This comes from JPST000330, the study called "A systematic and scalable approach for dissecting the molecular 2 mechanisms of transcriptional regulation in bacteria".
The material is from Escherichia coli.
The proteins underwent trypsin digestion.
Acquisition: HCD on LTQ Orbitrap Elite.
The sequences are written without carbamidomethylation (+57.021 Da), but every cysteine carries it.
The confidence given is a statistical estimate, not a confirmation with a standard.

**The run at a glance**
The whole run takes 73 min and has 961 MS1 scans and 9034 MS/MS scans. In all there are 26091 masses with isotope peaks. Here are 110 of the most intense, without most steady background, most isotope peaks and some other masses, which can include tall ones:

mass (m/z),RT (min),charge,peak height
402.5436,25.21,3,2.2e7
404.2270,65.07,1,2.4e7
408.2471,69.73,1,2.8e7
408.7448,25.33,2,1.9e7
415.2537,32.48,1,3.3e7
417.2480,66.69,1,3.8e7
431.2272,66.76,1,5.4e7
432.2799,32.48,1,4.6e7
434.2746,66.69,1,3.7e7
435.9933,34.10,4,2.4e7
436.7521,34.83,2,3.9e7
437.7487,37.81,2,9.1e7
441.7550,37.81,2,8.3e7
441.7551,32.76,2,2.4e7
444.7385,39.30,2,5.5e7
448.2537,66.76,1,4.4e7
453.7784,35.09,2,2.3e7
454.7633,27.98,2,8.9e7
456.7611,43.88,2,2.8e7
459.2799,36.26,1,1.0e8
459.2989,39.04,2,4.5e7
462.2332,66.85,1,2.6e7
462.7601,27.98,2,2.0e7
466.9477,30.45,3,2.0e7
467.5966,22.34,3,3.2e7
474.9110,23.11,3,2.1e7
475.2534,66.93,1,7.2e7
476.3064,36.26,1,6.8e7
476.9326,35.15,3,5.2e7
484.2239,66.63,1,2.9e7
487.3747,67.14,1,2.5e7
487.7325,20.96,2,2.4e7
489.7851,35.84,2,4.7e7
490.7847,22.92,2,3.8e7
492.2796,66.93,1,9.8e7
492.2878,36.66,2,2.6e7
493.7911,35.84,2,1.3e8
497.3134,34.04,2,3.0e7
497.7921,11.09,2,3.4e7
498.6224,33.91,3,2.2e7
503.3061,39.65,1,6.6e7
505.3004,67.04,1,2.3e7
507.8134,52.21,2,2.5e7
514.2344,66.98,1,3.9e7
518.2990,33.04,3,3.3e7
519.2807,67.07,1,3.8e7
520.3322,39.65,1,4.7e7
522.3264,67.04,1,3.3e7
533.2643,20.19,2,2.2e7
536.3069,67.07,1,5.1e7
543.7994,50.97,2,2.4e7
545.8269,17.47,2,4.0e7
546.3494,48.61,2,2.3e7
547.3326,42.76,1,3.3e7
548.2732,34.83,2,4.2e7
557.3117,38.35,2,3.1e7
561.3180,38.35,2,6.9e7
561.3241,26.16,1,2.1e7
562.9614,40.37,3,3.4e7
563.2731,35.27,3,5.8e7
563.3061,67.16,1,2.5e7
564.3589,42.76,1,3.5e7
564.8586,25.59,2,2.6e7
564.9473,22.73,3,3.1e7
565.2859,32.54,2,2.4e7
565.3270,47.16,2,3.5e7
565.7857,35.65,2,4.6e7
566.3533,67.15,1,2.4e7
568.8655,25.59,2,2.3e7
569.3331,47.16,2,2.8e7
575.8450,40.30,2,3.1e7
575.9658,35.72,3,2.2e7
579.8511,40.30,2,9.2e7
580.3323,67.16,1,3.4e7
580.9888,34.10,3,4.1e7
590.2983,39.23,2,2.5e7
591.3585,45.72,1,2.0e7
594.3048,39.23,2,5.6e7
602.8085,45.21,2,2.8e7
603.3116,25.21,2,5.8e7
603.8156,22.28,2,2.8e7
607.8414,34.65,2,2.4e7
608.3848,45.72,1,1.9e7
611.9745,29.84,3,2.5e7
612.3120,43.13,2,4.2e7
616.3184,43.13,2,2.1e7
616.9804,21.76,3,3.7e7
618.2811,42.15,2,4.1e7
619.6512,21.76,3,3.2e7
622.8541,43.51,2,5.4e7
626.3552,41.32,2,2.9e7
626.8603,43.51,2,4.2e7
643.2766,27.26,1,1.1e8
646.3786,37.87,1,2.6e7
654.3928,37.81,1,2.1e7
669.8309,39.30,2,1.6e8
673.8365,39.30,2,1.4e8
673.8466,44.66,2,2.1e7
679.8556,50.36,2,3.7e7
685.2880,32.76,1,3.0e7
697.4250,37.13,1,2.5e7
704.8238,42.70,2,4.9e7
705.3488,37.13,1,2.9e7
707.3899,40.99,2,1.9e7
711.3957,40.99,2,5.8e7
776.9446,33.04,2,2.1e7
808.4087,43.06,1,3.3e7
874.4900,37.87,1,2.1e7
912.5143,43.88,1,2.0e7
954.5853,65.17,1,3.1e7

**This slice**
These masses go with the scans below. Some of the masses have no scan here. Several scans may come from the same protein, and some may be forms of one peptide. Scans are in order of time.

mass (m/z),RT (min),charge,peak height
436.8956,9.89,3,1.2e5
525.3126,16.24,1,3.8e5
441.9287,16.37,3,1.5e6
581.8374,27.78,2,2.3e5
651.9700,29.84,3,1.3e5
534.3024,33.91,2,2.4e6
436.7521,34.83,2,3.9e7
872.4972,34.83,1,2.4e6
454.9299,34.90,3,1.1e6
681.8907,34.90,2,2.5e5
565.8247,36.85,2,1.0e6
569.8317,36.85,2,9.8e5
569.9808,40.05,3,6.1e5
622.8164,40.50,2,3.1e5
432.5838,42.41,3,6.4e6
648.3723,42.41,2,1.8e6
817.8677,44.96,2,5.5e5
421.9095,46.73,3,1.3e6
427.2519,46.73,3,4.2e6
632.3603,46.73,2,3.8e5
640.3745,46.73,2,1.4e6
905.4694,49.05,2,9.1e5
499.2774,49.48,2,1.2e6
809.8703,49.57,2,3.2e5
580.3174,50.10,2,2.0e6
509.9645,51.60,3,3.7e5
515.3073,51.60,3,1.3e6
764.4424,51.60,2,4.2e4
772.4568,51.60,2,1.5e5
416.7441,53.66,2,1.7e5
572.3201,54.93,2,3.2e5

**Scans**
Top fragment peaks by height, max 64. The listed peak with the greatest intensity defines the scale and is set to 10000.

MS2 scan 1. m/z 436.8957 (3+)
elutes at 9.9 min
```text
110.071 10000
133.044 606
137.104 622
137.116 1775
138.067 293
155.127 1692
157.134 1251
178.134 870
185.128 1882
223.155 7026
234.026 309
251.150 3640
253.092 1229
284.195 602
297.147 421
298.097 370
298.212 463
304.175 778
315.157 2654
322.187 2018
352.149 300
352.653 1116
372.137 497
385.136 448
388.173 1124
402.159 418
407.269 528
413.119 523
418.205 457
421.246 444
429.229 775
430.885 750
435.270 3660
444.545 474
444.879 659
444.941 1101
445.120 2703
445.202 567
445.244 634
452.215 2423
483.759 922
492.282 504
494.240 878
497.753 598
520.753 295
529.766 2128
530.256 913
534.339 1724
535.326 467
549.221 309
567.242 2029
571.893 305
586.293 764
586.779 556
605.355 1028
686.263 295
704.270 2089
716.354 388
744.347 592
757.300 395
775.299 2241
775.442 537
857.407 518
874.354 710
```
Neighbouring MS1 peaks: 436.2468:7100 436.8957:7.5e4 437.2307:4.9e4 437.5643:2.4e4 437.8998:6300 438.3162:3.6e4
First choice: HIALVAHDHCK(+8.01)
Estimated confidence: 0.99
Source protein: Methylglyoxal synthase (mgsA, P0A732)
Explained peaks: 110.071 Imm-H; 133.044 Imm-C(cam); 137.116 y1-H2O+; 155.127 y1+; 157.134 internal-IA-CO; 185.128 internal-IA; 223.155 a2+; 251.150 b2+; 253.092 internal-HD; 284.195 internal-ALV; 297.147 y2-H2O+; 298.097 internal-HC; 298.212 internal-IAL; 304.175 b3-H2O+; 315.157 y2+; 322.187 b3+; 352.653 y5++; 388.173 y6++; 407.269 a4+; 413.119 internal-DHC; 429.229 b8++; 430.885 prec-H2O+++; 435.270 b4+; 452.215 y3+; 529.766 y9++; 534.339 b5+; 567.242 y4+

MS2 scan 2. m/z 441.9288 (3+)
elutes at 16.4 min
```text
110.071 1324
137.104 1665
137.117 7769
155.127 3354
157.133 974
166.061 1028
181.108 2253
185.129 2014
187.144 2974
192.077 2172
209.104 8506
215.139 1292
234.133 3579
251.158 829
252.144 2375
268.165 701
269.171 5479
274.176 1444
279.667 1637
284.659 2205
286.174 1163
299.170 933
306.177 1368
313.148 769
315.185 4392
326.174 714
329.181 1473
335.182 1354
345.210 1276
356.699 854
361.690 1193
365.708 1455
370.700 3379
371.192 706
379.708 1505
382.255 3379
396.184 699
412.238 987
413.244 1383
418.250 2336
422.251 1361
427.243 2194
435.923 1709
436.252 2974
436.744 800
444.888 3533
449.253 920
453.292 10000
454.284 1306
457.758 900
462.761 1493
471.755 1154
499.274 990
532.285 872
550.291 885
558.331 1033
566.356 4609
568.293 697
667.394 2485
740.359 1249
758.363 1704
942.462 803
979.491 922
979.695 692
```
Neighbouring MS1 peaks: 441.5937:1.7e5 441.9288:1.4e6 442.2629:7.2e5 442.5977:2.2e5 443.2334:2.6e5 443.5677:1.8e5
First choice: AHK(+8.01)PGSATIALNK(+8.01)
Estimated confidence: 0.99
Source protein: SsrA-binding protein (smpB, P0A834)
Explained peaks: 110.071 Imm-H; 137.117 y1-H2O+; 155.127 y1+; 157.133 internal-IA-CO; 181.108 a2+; 185.129 internal-IA; 187.144 internal-TI-CO; 209.104 b2+; 215.139 internal-TI; 251.158 y2-H2O+; 252.144 y2-NH3+; 268.165 internal-ATI-H2O; 269.171 y2+; 274.176 internal-HK(+8.01); 284.659 b6-H2O++; 286.174 internal-ATI; 299.170 internal-ALN; 313.148 internal-PGSA; 329.181 b7++; 345.210 b3+; 370.700 b8-H2O++; 371.192 b8-NH3++; 379.708 b8++; 382.255 y3+; 413.244 y8++; 418.250 y12+++; 427.243 b9-H2O++; 435.923 prec-H2O+++; 436.252 b9++; 453.292 y4+; 462.761 b10-H2O++; 471.755 b10++; 499.274 b5+; 558.331 y11++; 566.356 y5+; 568.293 b6-H2O+

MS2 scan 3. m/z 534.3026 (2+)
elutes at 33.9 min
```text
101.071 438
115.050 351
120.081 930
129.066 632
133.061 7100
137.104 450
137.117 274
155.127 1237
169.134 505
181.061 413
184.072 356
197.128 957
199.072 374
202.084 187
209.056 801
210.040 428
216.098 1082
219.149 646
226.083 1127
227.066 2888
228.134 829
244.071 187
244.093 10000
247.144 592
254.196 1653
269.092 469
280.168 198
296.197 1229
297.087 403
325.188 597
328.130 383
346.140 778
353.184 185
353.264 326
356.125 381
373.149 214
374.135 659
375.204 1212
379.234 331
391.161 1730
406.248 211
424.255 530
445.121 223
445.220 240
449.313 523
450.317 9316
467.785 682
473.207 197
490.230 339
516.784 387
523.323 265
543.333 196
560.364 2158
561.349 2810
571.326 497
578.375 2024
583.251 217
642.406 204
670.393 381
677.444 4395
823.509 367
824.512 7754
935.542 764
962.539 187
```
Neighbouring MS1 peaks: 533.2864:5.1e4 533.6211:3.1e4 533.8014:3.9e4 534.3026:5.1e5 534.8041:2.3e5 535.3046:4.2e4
First choice: DQFVQPVVK(+8.01)
Estimated confidence: 0.99
Source protein: Osmotically-inducible putative lipoprotein OsmE (osmE, P0ADB2)
Explained peaks: 101.071 Imm-Q; 120.081 Imm-F; 137.117 y1-H2O+; 155.127 y1+; 169.134 internal-PV-CO; 197.128 internal-PV; 216.098 a2+; 219.149 internal-FV-CO; 226.083 b2-H2O+; 227.066 b2-NH3+; 228.134 internal-VQ; 244.093 b2+; 247.144 internal-FV; 254.196 y2+; 296.197 internal-PVV; 325.188 internal-VQP; 353.264 y3+; 373.149 b3-H2O+; 374.135 b3-NH3+; 375.204 internal-QFV; 391.161 b3+; 424.255 internal-VQPV; 450.317 y4+; 473.207 b4-NH3+; 490.230 b4+; 561.349 y5-NH3+; 578.375 y5+; 677.444 y6+; 824.512 y7+; 935.542 y8-NH3+

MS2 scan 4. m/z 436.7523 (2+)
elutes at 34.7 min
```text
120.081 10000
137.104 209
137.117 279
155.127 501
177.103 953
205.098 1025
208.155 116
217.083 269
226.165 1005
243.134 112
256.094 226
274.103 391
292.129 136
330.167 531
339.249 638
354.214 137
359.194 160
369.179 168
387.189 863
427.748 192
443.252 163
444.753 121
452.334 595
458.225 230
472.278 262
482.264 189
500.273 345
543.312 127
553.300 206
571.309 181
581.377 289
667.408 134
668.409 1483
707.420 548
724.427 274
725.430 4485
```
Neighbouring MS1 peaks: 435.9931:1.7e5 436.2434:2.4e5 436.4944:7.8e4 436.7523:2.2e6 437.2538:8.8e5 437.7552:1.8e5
First choice: FGSELLAK(+8.01)
Estimated confidence: 0.99
Source protein: Small ribosomal subunit protein uS7 (rpsG, P66607)
Explained peaks: 120.081 Imm-F; 137.117 y1-H2O+; 155.127 y1+; 177.103 a2+; 205.098 b2+; 208.155 y2-H2O+; 217.083 internal-SE; 226.165 y2+; 243.134 internal-EL; 256.094 internal-GSE-H2O; 274.103 internal-GSE; 292.129 b3+; 330.167 internal-SEL; 339.249 y3+; 354.214 y7-H2O++; 387.189 internal-GSEL; 427.748 prec-H2O++; 443.252 internal-SELL; 452.334 y4+; 581.377 y5+; 668.409 y6+; 707.420 y7-H2O+; 725.430 y7+

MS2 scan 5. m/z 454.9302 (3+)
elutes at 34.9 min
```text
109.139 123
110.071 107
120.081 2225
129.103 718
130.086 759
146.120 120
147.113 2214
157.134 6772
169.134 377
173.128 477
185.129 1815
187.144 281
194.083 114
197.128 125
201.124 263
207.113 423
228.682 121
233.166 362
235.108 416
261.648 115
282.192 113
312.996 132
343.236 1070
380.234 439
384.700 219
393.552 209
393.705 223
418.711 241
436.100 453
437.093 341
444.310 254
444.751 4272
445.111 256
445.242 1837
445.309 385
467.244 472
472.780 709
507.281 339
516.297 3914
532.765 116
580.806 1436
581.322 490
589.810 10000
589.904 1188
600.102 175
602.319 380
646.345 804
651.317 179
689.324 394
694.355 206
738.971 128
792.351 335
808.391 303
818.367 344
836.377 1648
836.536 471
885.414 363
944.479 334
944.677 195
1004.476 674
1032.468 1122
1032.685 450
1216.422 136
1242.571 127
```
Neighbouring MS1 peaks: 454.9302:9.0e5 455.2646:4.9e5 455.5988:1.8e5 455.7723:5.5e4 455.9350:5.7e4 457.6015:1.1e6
First choice: ALFSSVRTGTPVK
Estimated confidence: 0.90
Source protein: Probable L,D-transpeptidase YnhG (ynhG, P76193)
Explained peaks: 120.081 Imm-F; 129.103 y1-H2O+; 130.086 y1-NH3+; 147.113 y1+; 157.134 a2+; 169.134 internal-PV-CO; 185.129 b2+; 197.128 internal-PV; 207.113 internal-FS-CO; 235.108 internal-FS; 343.236 y3+; 393.552 y11+++; 472.780 y9++; 516.297 y10++; 581.322 y11-NH3++

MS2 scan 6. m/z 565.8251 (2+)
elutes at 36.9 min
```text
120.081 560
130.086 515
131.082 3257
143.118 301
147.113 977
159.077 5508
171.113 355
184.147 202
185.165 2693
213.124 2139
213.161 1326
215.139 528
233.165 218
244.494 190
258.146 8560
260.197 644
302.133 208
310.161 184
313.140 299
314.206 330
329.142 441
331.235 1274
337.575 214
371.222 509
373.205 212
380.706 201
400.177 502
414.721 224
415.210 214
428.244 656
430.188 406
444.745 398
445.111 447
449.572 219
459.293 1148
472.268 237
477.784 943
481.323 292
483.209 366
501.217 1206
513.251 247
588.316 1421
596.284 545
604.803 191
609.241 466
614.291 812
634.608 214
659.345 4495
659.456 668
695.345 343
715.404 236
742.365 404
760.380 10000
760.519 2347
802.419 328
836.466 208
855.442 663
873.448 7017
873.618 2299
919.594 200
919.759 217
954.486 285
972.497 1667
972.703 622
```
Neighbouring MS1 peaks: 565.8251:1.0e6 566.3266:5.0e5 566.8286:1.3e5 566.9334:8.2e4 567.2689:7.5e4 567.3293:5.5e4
First choice: SAVLTAEQALK
Estimated confidence: 0.99
Source protein: Medium/long-chain acyl-CoA thioesterase YigI (yigI, P0ADP2)
Explained peaks: 130.086 y1-NH3+; 131.082 a2+; 147.113 y1+; 159.077 b2+; 258.146 b3+; 260.197 y2+; 302.133 internal-TAE; 314.206 y3-NH3+; 329.142 internal-AEQ; 331.235 y3+; 371.222 b4+; 380.706 y7++; 400.177 internal-AEQA; 428.244 y8-H2O++; 430.188 internal-TAEQ; 459.293 y4+; 472.268 b5+; 477.784 y9-H2O++

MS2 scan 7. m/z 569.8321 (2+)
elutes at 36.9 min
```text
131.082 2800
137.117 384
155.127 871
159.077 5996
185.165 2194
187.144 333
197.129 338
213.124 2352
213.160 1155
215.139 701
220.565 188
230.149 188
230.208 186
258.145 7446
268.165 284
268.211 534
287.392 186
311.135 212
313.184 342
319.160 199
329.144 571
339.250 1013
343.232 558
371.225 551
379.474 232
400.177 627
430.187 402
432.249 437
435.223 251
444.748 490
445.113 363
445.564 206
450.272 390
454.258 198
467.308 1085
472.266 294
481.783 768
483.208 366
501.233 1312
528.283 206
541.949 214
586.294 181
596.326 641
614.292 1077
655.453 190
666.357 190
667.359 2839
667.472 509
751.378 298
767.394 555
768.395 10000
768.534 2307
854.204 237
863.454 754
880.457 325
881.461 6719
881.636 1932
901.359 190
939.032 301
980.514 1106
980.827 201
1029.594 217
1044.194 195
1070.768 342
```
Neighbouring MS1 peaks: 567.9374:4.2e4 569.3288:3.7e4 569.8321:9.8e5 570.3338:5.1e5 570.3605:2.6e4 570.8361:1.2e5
Compared with scan 6, this peptide measures about 8.01 Da heavier. The peaks in common include scan 6's b2+, b3+ and b4+. Shifted by that mass: scan 6's y1+ to 155.127, y2+ to 268.211, y3+ to 339.250, y4+ to 467.308.
First choice: SAVLTAEQALK(+8.01)
Estimated confidence: 0.99
Source protein: Medium/long-chain acyl-CoA thioesterase YigI (yigI, P0ADP2)
Explained peaks: 131.082 a2+; 137.117 y1-H2O+; 155.127 y1+; 159.077 b2+; 230.149 a3+; 258.145 b3+; 268.211 y2+; 311.135 internal-AEQ-H2O; 313.184 internal-QAL; 329.144 internal-AEQ; 339.250 y3+; 343.232 a4+; 371.225 b4+; 400.177 internal-AEQA; 430.187 internal-TAEQ; 467.308 y4+

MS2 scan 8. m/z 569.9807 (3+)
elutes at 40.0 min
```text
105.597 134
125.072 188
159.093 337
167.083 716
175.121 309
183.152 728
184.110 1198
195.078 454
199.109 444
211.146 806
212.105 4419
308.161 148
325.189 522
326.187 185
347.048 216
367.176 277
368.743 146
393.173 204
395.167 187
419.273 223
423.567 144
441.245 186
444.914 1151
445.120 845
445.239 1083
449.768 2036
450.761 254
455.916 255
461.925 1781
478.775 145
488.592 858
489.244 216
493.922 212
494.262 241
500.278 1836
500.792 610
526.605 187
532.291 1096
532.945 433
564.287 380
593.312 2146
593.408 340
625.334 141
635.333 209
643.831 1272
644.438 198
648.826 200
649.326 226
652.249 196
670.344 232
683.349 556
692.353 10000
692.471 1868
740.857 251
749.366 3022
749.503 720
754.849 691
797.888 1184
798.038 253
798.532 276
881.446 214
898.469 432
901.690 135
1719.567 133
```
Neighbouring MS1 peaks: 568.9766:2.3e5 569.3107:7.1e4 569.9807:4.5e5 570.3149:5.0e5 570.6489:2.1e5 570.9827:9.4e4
First choice: IPNPTWTPTAGIRQR
Estimated confidence: 0.99
Source protein: Probable L,D-transpeptidase YnhG (ynhG, P76193)
Explained peaks: 159.093 Imm-W; 175.121 y1+; 183.152 a2+; 184.110 internal-PN-CO; 199.109 internal-PT; 211.146 b2+; 212.105 internal-PN; 308.161 b3-NH3+; 325.189 b3+; 326.187 b3+ isotope; 441.245 y8-NH3++; 449.768 y8++; 500.278 y9++; 532.291 y14+++; 564.287 prec-NH3+++; 593.312 y10++; 635.333 y11-NH3++; 643.831 y11++; 683.349 y12-H2O++; 692.353 y12++; 740.857 y13-NH3++; 749.366 y13++

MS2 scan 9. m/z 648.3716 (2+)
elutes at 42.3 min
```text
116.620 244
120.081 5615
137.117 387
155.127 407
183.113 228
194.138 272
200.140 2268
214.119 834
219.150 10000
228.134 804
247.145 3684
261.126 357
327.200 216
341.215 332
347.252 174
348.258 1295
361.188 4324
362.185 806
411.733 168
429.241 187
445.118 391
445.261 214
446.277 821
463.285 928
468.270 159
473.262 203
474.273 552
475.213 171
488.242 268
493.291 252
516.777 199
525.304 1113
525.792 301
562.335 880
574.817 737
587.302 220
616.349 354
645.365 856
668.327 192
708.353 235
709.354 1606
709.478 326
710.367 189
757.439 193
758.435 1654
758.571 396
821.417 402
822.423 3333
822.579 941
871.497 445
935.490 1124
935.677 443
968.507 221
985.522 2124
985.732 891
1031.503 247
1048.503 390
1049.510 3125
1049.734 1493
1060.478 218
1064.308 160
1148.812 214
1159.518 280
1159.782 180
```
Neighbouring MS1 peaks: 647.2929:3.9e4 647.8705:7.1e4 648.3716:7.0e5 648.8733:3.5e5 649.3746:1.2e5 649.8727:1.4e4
First choice: FVNILM(+15.99)VDGK(+8.01)K(+8.01)
Estimated confidence: 0.99
Source protein: Small ribosomal subunit protein uS7 (rpsG, P66607)
Explained peaks: 120.081 Imm-F; 137.117 y1-H2O+; 155.127 y1+; 194.138 internal-GK(+8.01); 200.140 internal-NI-CO; 214.119 internal-VN; 219.150 a2+; 228.134 internal-NI; 247.145 b2+; 261.126 internal-LM(+15.99); 327.200 internal-VNI; 341.215 internal-NIL; 348.258 y3+; 361.188 b3+; 362.185 b3+ isotope; 446.277 a4+; 463.285 y4+; 474.273 b4+; 525.304 y9++

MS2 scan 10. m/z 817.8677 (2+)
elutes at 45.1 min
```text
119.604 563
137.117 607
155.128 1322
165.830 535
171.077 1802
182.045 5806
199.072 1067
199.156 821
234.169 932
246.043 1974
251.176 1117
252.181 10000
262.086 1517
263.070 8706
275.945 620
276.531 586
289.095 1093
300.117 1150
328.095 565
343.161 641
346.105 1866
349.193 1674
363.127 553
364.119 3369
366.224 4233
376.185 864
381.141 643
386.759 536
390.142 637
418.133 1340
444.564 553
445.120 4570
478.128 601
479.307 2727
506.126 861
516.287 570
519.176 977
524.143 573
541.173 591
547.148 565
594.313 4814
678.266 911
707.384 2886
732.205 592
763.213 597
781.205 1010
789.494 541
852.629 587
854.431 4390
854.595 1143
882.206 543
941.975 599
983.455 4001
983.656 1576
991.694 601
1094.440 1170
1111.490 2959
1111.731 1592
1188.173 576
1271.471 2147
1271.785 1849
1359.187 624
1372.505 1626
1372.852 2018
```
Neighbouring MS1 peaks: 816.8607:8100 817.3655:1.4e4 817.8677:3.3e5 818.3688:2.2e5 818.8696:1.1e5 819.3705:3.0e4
First choice: DM(+15.99)TCQEFIDLNPK(+8.01)
Estimated confidence: 0.99
Source protein: Acid stress chaperone HdeB (hdeB, P0AET2)
Explained peaks: 137.117 y1-H2O+; 155.128 y1+; 199.072 b2-CH4SO+; 234.169 y2-H2O+; 252.181 y2+; 263.070 b2+; 300.117 b3-CH4SO+; 343.161 internal-DLN; 346.105 b3-H2O+; 349.193 y3-NH3+; 364.119 b3+; 366.224 y3+; 376.185 internal-FID; 390.142 internal-TCQ; 479.307 y4+

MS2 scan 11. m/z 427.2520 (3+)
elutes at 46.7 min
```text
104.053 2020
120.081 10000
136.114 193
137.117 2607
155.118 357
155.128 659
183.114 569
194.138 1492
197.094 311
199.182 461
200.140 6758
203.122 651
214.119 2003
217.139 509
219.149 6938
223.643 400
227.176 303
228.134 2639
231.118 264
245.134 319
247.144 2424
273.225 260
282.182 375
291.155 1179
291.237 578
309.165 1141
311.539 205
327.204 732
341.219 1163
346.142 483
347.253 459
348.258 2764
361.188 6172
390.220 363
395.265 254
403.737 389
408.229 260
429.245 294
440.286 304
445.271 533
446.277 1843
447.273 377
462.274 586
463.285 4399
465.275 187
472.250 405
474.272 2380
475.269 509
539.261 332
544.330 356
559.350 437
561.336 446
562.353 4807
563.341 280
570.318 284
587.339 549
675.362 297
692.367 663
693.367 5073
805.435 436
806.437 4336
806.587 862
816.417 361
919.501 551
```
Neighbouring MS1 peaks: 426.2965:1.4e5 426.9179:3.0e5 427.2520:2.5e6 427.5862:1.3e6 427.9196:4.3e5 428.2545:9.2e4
Relative to scan 9, the neutral mass is about 15.99 Da lighter. The peaks in common include scan 9's b2+, b3+, b4+, y1+, y3+ and y4+.
First choice: FVNILMVDGK(+8.01)K(+8.01)
Estimated confidence: 0.99
Source protein: Small ribosomal subunit protein uS7 (rpsG, P66607)
Explained peaks: 104.053 Imm-M; 120.081 Imm-F; 137.117 y1-H2O+; 155.128 y1+; 194.138 internal-GK(+8.01); 199.182 internal-IL-CO; 200.140 internal-NI-CO; 203.122 internal-MV-CO; 214.119 internal-VN; 217.139 internal-LM-CO; 219.149 a2+; 227.176 internal-IL; 228.134 internal-NI; 231.118 internal-MV; 245.134 internal-LM; 247.144 b2+; 273.225 y2-H2O+; 291.237 y2+; 309.165 internal-DGK(+8.01); 327.204 internal-VNI; 341.219 internal-NIL; 346.142 internal-MVD; 348.258 y3+; 361.188 b3+; 408.229 internal-VDGK(+8.01); 440.286 internal-VNIL; 445.271 y4-H2O+; 446.277 a4+; 447.273 a4+ isotope; 463.285 y4+; 474.272 b4+; 475.269 b4+ isotope; 562.353 y5+

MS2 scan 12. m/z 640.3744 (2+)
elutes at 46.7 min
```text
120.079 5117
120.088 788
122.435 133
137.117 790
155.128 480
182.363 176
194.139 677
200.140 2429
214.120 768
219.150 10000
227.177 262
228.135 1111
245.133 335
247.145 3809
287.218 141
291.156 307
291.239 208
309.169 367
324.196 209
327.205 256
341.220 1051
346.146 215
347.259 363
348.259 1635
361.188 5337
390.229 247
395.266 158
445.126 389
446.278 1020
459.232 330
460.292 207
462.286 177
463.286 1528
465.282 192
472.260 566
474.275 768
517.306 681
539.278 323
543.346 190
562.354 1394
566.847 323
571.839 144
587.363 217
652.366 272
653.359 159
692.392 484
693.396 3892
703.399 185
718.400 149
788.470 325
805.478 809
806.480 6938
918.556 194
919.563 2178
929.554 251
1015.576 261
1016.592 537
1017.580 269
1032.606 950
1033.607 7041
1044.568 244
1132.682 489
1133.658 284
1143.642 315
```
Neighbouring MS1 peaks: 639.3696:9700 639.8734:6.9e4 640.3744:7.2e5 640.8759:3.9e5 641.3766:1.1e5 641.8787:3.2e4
The same neutral mass as scan 11, at another charge and at about the same time. The peaks in common include scan 11's b2+, b3+, b4+, y1+, y2+, y3+, y4+ and y5+.
First choice: FVNILMVDGK(+8.01)K(+8.01)
Estimated confidence: 0.99
Source protein: Small ribosomal subunit protein uS7 (rpsG, P66607)
Explained peaks: 120.079 Imm-F; 137.117 y1-H2O+; 155.128 y1+; 194.139 internal-GK(+8.01); 200.140 internal-NI-CO; 214.120 internal-VN; 219.150 a2+; 227.177 internal-IL; 228.135 internal-NI; 245.133 internal-LM; 247.145 b2+; 291.239 y2+; 309.169 internal-DGK(+8.01); 327.205 internal-VNI; 341.220 internal-NIL; 346.146 internal-MVD; 348.259 y3+; 361.188 b3+; 446.278 a4+; 459.232 internal-LMVD; 460.292 y8++; 463.286 y4+; 472.260 internal-NILM; 474.275 b4+; 517.306 y9++; 562.354 y5+; 566.847 y10++; 587.363 b5+; 693.396 y6+; 718.400 b6+; 788.470 y7-H2O+; 806.480 y7+; 919.563 y8+; 1016.592 y9-NH3+; 1017.580 y9-NH3+ isotope; 1033.607 y9+; 1132.682 y10+

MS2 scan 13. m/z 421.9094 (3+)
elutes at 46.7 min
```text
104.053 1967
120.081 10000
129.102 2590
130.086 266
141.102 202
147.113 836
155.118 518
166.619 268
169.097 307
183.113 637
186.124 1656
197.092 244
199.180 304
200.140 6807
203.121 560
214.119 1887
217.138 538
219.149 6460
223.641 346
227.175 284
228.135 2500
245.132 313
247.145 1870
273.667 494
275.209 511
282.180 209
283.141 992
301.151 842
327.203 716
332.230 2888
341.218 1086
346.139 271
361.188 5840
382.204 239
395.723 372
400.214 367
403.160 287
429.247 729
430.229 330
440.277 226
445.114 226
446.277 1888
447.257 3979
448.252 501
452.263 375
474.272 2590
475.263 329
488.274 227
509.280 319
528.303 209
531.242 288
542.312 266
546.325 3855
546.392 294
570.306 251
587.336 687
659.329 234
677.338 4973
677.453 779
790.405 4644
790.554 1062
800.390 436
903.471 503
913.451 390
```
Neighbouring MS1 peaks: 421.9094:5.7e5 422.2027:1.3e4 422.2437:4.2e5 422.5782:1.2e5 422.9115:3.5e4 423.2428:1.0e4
Compared with scan 11, this peptide measures about 16.03 Da lighter. The peaks in common include scan 11's b2+, b3+ and b4+. Moved by the same mass: scan 11's y2+ to 275.209, y3+ to 332.230, y4+ to 447.257, y5+ to 546.325.
First choice: FVNILMVDGKK
Estimated confidence: 0.99
Source protein: Small ribosomal subunit protein uS7 (rpsG, P66607)
Explained peaks: 104.053 Imm-M; 120.081 Imm-F; 129.102 y1-H2O+; 130.086 y1-NH3+; 147.113 y1+; 166.619 y3++; 186.124 internal-GK; 199.180 internal-IL-CO; 200.140 internal-NI-CO; 214.119 internal-VN; 217.138 internal-LM-CO; 219.149 a2+; 227.175 internal-IL; 228.135 internal-NI; 245.132 internal-LM; 247.145 b2+; 273.667 y5++; 275.209 y2+; 301.151 internal-DGK; 327.203 internal-VNI; 332.230 y3+; 341.218 internal-NIL; 346.139 internal-MVD; 361.188 b3+; 400.214 internal-VDGK; 403.160 internal-MVDG; 429.247 y4-H2O+; 430.229 y4-NH3+; 446.277 a4+; 447.257 y4+; 474.272 b4+; 546.325 y5+

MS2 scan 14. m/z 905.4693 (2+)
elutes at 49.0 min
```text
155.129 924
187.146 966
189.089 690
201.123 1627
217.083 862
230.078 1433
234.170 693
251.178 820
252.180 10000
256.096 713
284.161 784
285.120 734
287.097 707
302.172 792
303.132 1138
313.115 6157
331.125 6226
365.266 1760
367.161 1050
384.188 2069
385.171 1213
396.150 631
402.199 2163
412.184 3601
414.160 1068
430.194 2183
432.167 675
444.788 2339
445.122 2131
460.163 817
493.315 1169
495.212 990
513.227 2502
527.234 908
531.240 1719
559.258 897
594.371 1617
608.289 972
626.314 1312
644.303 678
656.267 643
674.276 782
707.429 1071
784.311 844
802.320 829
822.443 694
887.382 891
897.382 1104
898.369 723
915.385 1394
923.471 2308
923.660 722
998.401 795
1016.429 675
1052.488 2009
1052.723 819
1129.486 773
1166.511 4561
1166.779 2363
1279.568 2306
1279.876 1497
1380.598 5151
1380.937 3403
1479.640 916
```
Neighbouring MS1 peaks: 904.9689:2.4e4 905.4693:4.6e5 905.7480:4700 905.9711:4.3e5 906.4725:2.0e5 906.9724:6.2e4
First choice: GGDTVTLNETDLTQIPK(+8.01)
Estimated confidence: 0.99
Source protein: Acid stress chaperone HdeB (hdeB, P0AET2)
Explained peaks: 155.129 y1+; 189.089 internal-DT-CO; 201.123 internal-TV; 217.083 internal-DT; 230.078 b3+; 234.170 y2-H2O+; 252.180 y2+; 284.161 internal-TVT-H2O; 302.172 internal-TVT; 303.132 a4+; 313.115 b4-H2O+; 331.125 b4+; 365.266 y3+; 402.199 a5+; 412.184 b5-H2O+; 430.194 b5+; 460.163 internal-NETD; 493.315 y4+; 513.227 b6-H2O+; 531.240 b6+; 594.371 y5+; 626.314 b7-H2O+

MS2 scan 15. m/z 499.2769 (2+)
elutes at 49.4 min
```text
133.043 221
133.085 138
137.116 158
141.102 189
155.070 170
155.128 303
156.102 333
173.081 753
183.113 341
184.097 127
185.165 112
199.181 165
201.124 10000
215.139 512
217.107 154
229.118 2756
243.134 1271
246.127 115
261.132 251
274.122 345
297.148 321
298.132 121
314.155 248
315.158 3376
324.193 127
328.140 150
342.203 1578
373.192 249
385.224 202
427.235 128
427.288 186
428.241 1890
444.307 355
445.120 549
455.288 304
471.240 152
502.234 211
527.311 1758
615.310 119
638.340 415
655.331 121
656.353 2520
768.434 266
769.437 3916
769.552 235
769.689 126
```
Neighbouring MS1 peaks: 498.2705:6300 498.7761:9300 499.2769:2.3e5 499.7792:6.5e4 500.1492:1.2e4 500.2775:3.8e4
First choice: DILEVICK(+8.01)
Estimated confidence: 0.99
Source protein: Cell division topological specificity factor (minE, P0A736)
Explained peaks: 133.043 Imm-C(cam); 137.116 y1-H2O+; 155.128 y1+; 201.124 a2+; 215.139 internal-LE-CO; 229.118 b2+; 243.134 internal-LE; 246.127 internal-IC-CO; 274.122 internal-IC; 297.148 y2-H2O+; 298.132 y2-NH3+; 315.158 y2+; 324.193 b3-H2O+; 342.203 b3+; 373.192 internal-VIC; 385.224 y6++; 428.241 y3+; 455.288 internal-ILEV; 471.240 b4+; 502.234 internal-EVIC; 527.311 y4+; 638.340 y5-H2O+; 656.353 y5+; 769.437 y6+

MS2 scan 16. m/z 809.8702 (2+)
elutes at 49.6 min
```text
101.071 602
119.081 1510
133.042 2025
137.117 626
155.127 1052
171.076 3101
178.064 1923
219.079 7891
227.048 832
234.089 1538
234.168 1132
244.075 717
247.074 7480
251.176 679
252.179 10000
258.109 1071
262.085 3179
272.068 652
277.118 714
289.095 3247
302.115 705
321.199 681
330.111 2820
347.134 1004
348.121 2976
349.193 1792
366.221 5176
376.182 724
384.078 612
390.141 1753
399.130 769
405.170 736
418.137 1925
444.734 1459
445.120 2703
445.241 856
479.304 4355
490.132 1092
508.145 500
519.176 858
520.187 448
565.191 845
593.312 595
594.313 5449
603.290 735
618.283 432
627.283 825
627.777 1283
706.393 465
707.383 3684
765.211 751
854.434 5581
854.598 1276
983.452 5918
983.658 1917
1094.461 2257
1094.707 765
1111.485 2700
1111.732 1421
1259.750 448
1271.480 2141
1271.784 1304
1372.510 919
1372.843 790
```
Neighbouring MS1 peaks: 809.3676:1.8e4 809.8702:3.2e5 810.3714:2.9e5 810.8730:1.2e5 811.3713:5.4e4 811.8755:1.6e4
Relative to scan 10, the neutral mass is about 16.00 Da lighter. Recurring here: that scan's y1+, y2+, y3+ and y4+. Shifted by that mass: scan 10's b2+ to 247.074, b3+ to 348.121.
First choice: DMTCQEFIDLNPK(+8.01)
Estimated confidence: 0.99
Source protein: Acid stress chaperone HdeB (hdeB, P0AET2)
Explained peaks: 101.071 Imm-Q; 133.042 Imm-C(cam); 137.117 y1-H2O+; 155.127 y1+; 219.079 a2+; 234.089 internal-TC-CO; 234.168 y2-H2O+; 244.075 internal-TC-H2O; 247.074 b2+; 252.179 y2+; 258.109 internal-QE; 262.085 internal-TC; 277.118 internal-EF; 289.095 internal-CQ; 330.111 b3-H2O+; 348.121 b3+; 349.193 y3-NH3+; 366.221 y3+; 376.182 internal-FID; 390.141 internal-TCQ; 405.170 internal-QEF; 418.137 internal-CQE; 479.304 y4+

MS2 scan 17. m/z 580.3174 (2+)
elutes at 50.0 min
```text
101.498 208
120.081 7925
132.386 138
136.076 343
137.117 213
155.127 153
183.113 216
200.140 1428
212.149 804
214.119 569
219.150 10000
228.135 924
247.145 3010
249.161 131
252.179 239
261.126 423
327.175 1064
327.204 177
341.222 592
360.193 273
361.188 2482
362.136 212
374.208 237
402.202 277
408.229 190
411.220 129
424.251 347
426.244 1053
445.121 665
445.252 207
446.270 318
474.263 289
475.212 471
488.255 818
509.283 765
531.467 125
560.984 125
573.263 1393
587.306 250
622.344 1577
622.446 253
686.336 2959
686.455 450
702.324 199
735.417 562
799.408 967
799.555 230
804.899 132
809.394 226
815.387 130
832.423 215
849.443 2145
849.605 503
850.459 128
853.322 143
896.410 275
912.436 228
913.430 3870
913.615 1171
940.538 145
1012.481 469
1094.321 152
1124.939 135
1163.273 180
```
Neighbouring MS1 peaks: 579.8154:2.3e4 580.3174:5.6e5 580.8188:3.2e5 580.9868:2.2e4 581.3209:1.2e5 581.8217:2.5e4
Relative to scan 9, the neutral mass is about 136.11 Da lighter. The peaks in common include scan 9's b2+, b3+, b4+ and y1+. Moved by the same mass: scan 9's y3+ to 212.149 (y2+ here), y4+ to 327.175 (y3+ here).
First choice: FVNILM(+15.99)VDGK(+8.01)
Estimated confidence: 0.99
Source protein: Small ribosomal subunit protein uS7 (rpsG, P66607)
Explained peaks: 120.081 Imm-F; 137.117 y1-H2O+; 155.127 y1+; 200.140 internal-NI-CO; 212.149 y2+; 214.119 internal-VN; 219.150 a2+; 228.135 internal-NI; 247.145 b2+; 261.126 internal-LM(+15.99); 327.175 y3+; 327.204 internal-VNI; 341.222 internal-NIL; 360.193 internal-LM(+15.99)V; 361.188 b3+; 362.136 internal-M(+15.99)VD; 374.208 internal-ILM(+15.99); 408.229 y4-H2O+; 426.244 y4+; 446.270 a4+; 474.263 b4+; 488.255 internal-NILM(+15.99); 509.283 y5-CH4SO+

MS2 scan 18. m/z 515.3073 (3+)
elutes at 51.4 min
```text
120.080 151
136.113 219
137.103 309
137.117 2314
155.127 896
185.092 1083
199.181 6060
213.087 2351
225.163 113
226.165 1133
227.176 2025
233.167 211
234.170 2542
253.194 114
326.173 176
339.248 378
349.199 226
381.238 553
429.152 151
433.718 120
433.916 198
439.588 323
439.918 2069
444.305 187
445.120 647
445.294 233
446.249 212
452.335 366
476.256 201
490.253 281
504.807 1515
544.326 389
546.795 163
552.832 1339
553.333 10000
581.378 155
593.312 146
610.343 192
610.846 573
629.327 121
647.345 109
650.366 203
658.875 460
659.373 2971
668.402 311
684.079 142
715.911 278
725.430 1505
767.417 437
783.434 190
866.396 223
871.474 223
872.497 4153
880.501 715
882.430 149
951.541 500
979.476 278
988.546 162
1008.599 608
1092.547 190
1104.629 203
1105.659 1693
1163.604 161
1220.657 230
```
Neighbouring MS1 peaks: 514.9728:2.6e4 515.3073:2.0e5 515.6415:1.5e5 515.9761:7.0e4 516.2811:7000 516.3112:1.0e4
Compared with scan 4, the neutral mass is about 671.41 Da heavier. The peaks in common include scan 4's y1+, y2+, y3+, y4+, y5+, y6+ and y7+.
First choice: ILPDPK(+8.01)FGSELLAK(+8.01)
Estimated confidence: 0.99
Source protein: Small ribosomal subunit protein uS7 (rpsG, P66607)
Explained peaks: 120.080 Imm-F; 137.117 y1-H2O+; 155.127 y1+; 185.092 internal-PD-CO; 199.181 a2+; 213.087 internal-PD; 226.165 y2+; 227.176 b2+; 234.170 internal-PK(+8.01); 326.173 internal-LPD; 339.248 y3+; 349.199 internal-DPK(+8.01); 381.238 internal-PK(+8.01)F; 439.918 y12+++; 446.249 internal-PDPK(+8.01); 452.335 y4+; 504.807 y9++; 544.326 y10-H2O++; 546.795 b10++; 553.333 y10++; 581.378 y5+; 593.312 internal-PDPK(+8.01)F; 610.846 y11++; 650.366 y12-H2O++; 659.373 y12++; 668.402 y6+; 715.911 y13++; 725.430 y7+; 872.497 y8+; 1008.599 y9+; 1105.659 y10+

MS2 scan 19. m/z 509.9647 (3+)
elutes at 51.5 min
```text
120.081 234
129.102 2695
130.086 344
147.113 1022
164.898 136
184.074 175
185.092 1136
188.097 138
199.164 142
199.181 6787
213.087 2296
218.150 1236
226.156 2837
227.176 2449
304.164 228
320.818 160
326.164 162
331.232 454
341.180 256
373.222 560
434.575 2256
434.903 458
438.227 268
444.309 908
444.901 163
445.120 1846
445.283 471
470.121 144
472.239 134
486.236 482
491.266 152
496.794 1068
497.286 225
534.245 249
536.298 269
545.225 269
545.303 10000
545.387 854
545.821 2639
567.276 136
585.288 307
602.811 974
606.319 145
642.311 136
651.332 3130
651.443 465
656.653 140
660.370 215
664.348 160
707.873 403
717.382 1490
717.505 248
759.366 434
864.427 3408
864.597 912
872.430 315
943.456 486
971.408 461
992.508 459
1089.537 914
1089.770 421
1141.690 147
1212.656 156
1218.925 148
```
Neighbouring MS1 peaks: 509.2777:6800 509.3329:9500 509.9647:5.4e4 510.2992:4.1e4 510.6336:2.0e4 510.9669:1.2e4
First choice: ILPDPKFGSELLAK
Estimated confidence: 0.99
Source protein: Small ribosomal subunit protein uS7 (rpsG, P66607)
Explained peaks: 120.081 Imm-F; 129.102 y1-H2O+; 130.086 y1-NH3+; 147.113 y1+; 185.092 internal-PD-CO; 199.181 a2+; 213.087 internal-PD; 218.150 y2+; 227.176 b2+; 326.164 internal-LPD; 331.232 y3+; 341.180 internal-DPK; 373.222 internal-PKF; 438.227 internal-PDPK; 444.309 y4+; 496.794 y9++; 534.245 b10-NH3++; 536.298 b5+; 545.303 y10++; 585.288 internal-PDPKF; 602.811 y11++; 642.311 internal-PDPKFG; 651.332 y12++; 660.370 y6+; 707.873 y13++; 717.382 y7+

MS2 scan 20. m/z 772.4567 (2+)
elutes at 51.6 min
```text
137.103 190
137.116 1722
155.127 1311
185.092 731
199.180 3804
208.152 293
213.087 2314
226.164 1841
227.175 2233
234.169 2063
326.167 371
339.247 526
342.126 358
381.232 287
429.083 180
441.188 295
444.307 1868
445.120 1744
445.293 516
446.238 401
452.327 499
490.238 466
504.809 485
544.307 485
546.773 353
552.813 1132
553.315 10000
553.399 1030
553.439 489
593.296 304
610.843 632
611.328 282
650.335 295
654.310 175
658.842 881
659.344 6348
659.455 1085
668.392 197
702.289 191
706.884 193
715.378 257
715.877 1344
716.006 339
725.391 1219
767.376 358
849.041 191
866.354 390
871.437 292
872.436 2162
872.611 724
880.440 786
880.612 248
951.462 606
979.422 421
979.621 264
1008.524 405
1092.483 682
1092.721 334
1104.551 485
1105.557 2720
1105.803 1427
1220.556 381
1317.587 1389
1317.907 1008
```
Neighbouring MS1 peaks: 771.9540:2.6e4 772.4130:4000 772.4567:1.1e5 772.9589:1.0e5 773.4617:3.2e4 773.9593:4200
The same neutral mass as scan 18, in a different charge state and at about the same time. Recurring here: scan 18's b2+, y1+, y2+, y3+, y4+, y6+, y9++ and y11++.
First choice: ILPDPK(+8.01)FGSELLAK(+8.01)
Estimated confidence: 0.99
Source protein: Small ribosomal subunit protein uS7 (rpsG, P66607)
Explained peaks: 137.116 y1-H2O+; 155.127 y1+; 199.180 a2+; 208.152 y2-H2O+; 226.164 y2+; 227.175 b2+; 326.167 internal-LPD; 339.247 y3+; 381.232 internal-PK(+8.01)F; 452.327 y4+; 504.809 y9++; 544.307 y10-H2O++; 546.773 b10++; 553.315 y10++; 610.843 y11++; 650.335 internal-PDPK(+8.01)FG; 668.392 y6+; 706.884 y13-H2O++

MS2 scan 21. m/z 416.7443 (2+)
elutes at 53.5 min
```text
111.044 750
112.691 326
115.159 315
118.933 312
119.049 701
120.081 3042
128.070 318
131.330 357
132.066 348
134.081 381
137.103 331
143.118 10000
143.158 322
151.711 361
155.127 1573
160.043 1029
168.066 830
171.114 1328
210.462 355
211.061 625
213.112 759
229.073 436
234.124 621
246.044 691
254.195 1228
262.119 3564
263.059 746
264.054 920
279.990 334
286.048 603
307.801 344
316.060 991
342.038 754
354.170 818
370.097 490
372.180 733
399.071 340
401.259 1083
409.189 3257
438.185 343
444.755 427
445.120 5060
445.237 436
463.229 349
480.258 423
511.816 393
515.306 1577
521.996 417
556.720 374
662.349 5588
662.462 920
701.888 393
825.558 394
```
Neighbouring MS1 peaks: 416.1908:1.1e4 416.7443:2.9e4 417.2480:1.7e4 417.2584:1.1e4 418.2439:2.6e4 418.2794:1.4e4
First choice: GLFNFVK(+8.01)
Estimated confidence: 0.90
Source protein: Potassium binding protein Kbp (kbp, P0ADE6)
Explained peaks: 120.081 Imm-F; 143.118 a2+; 155.127 y1+; 171.114 b2+; 234.124 internal-FN-CO; 254.195 y2+; 262.119 internal-FN; 401.259 y3+; 409.189 internal-FNF; 515.306 y4+

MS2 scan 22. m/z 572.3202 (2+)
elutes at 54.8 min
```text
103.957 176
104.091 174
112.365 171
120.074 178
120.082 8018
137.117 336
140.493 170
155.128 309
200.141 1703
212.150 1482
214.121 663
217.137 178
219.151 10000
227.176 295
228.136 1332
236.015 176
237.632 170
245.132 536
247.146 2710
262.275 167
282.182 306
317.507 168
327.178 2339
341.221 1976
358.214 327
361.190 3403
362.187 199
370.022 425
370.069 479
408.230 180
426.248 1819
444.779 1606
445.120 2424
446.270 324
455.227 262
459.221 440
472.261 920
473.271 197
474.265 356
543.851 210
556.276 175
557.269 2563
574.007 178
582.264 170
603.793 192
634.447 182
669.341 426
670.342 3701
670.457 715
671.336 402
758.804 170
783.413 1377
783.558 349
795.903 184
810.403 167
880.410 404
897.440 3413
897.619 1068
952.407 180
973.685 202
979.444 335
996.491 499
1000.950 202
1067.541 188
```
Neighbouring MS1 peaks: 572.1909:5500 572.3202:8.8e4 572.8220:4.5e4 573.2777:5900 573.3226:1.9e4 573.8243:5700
Compared with scan 17, the neutral mass is about 15.99 Da lighter. The peaks in common include scan 17's b2+, b3+, y1+, y2+, y3+ and y4+.
First choice: FVNILMVDGK(+8.01)
Estimated confidence: 0.99
Source protein: Small ribosomal subunit protein uS7 (rpsG, P66607)
Explained peaks: 120.082 Imm-F; 137.117 y1-H2O+; 155.128 y1+; 200.141 internal-NI-CO; 212.150 y2+; 214.121 internal-VN; 217.137 internal-LM-CO; 219.151 a2+; 227.176 internal-IL; 228.136 internal-NI; 245.132 internal-LM; 247.146 b2+; 327.178 y3+; 341.221 internal-NIL; 358.214 internal-ILM; 361.190 b3+; 362.187 b3+ isotope; 408.230 y4-H2O+; 426.248 y4+; 472.261 internal-NILM; 473.271 internal-NILM isotope

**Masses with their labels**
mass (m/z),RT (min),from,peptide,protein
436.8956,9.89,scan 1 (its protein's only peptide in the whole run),HIALVAHDHCK(+8.01),mgsA (rests on one peptide)
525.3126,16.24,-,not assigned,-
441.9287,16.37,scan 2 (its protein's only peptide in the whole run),AHK(+8.01)PGSATIALNK(+8.01),smpB (rests on one peptide)
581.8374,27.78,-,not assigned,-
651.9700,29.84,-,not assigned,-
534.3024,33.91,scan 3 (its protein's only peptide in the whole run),DQFVQPVVK(+8.01),osmE (rests on one peptide)
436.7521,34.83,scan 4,FGSELLAK(+8.01),rpsG
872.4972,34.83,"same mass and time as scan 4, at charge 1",FGSELLAK(+8.01),rpsG
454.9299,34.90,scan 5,ALFSSVRTGTPVK,ynhG
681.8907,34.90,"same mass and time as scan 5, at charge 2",ALFSSVRTGTPVK,ynhG
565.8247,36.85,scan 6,SAVLTAEQALK,yigI
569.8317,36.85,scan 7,SAVLTAEQALK(+8.01),yigI
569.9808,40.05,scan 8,IPNPTWTPTAGIRQR,ynhG
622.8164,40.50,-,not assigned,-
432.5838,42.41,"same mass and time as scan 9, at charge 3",FVNILM(+15.99)VDGK(+8.01)K(+8.01),rpsG
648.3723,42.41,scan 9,FVNILM(+15.99)VDGK(+8.01)K(+8.01),rpsG
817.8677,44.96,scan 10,DM(+15.99)TCQEFIDLNPK(+8.01),hdeB
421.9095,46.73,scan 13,FVNILMVDGKK,rpsG
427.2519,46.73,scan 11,FVNILMVDGK(+8.01)K(+8.01),rpsG
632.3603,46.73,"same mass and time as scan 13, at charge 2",FVNILMVDGKK,rpsG
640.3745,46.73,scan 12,FVNILMVDGK(+8.01)K(+8.01),rpsG
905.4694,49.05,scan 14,GGDTVTLNETDLTQIPK(+8.01),hdeB
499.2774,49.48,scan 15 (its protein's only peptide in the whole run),DILEVICK(+8.01),minE (rests on one peptide)
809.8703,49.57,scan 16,DMTCQEFIDLNPK(+8.01),hdeB
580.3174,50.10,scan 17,FVNILM(+15.99)VDGK(+8.01),rpsG
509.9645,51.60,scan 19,ILPDPKFGSELLAK,rpsG
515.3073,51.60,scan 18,ILPDPK(+8.01)FGSELLAK(+8.01),rpsG
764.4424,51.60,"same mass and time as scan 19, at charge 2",ILPDPKFGSELLAK,rpsG
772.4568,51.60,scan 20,ILPDPK(+8.01)FGSELLAK(+8.01),rpsG
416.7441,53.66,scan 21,GLFNFVK(+8.01),kbp
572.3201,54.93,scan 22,FVNILMVDGK(+8.01),rpsG

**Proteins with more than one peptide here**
- Scans 4, 9, 11, 12, 13, 17, 18, 19, 20 and 22: 4 peptides of Small ribosomal subunit protein uS7 (rpsG, P66607). These scans cover residues 12-36 of its 156 residues.
- Scans 5 and 8: 2 peptides of Probable L,D-transpeptidase YnhG (ynhG, P76193). These scans cover residues 142-156 and 219-231 of its 334 residues.
- Scans 10, 14 and 16: 2 peptides of Acid stress chaperone HdeB (hdeB, P0AET2). These scans cover residues 36-48 and 66-82 of its 108 residues.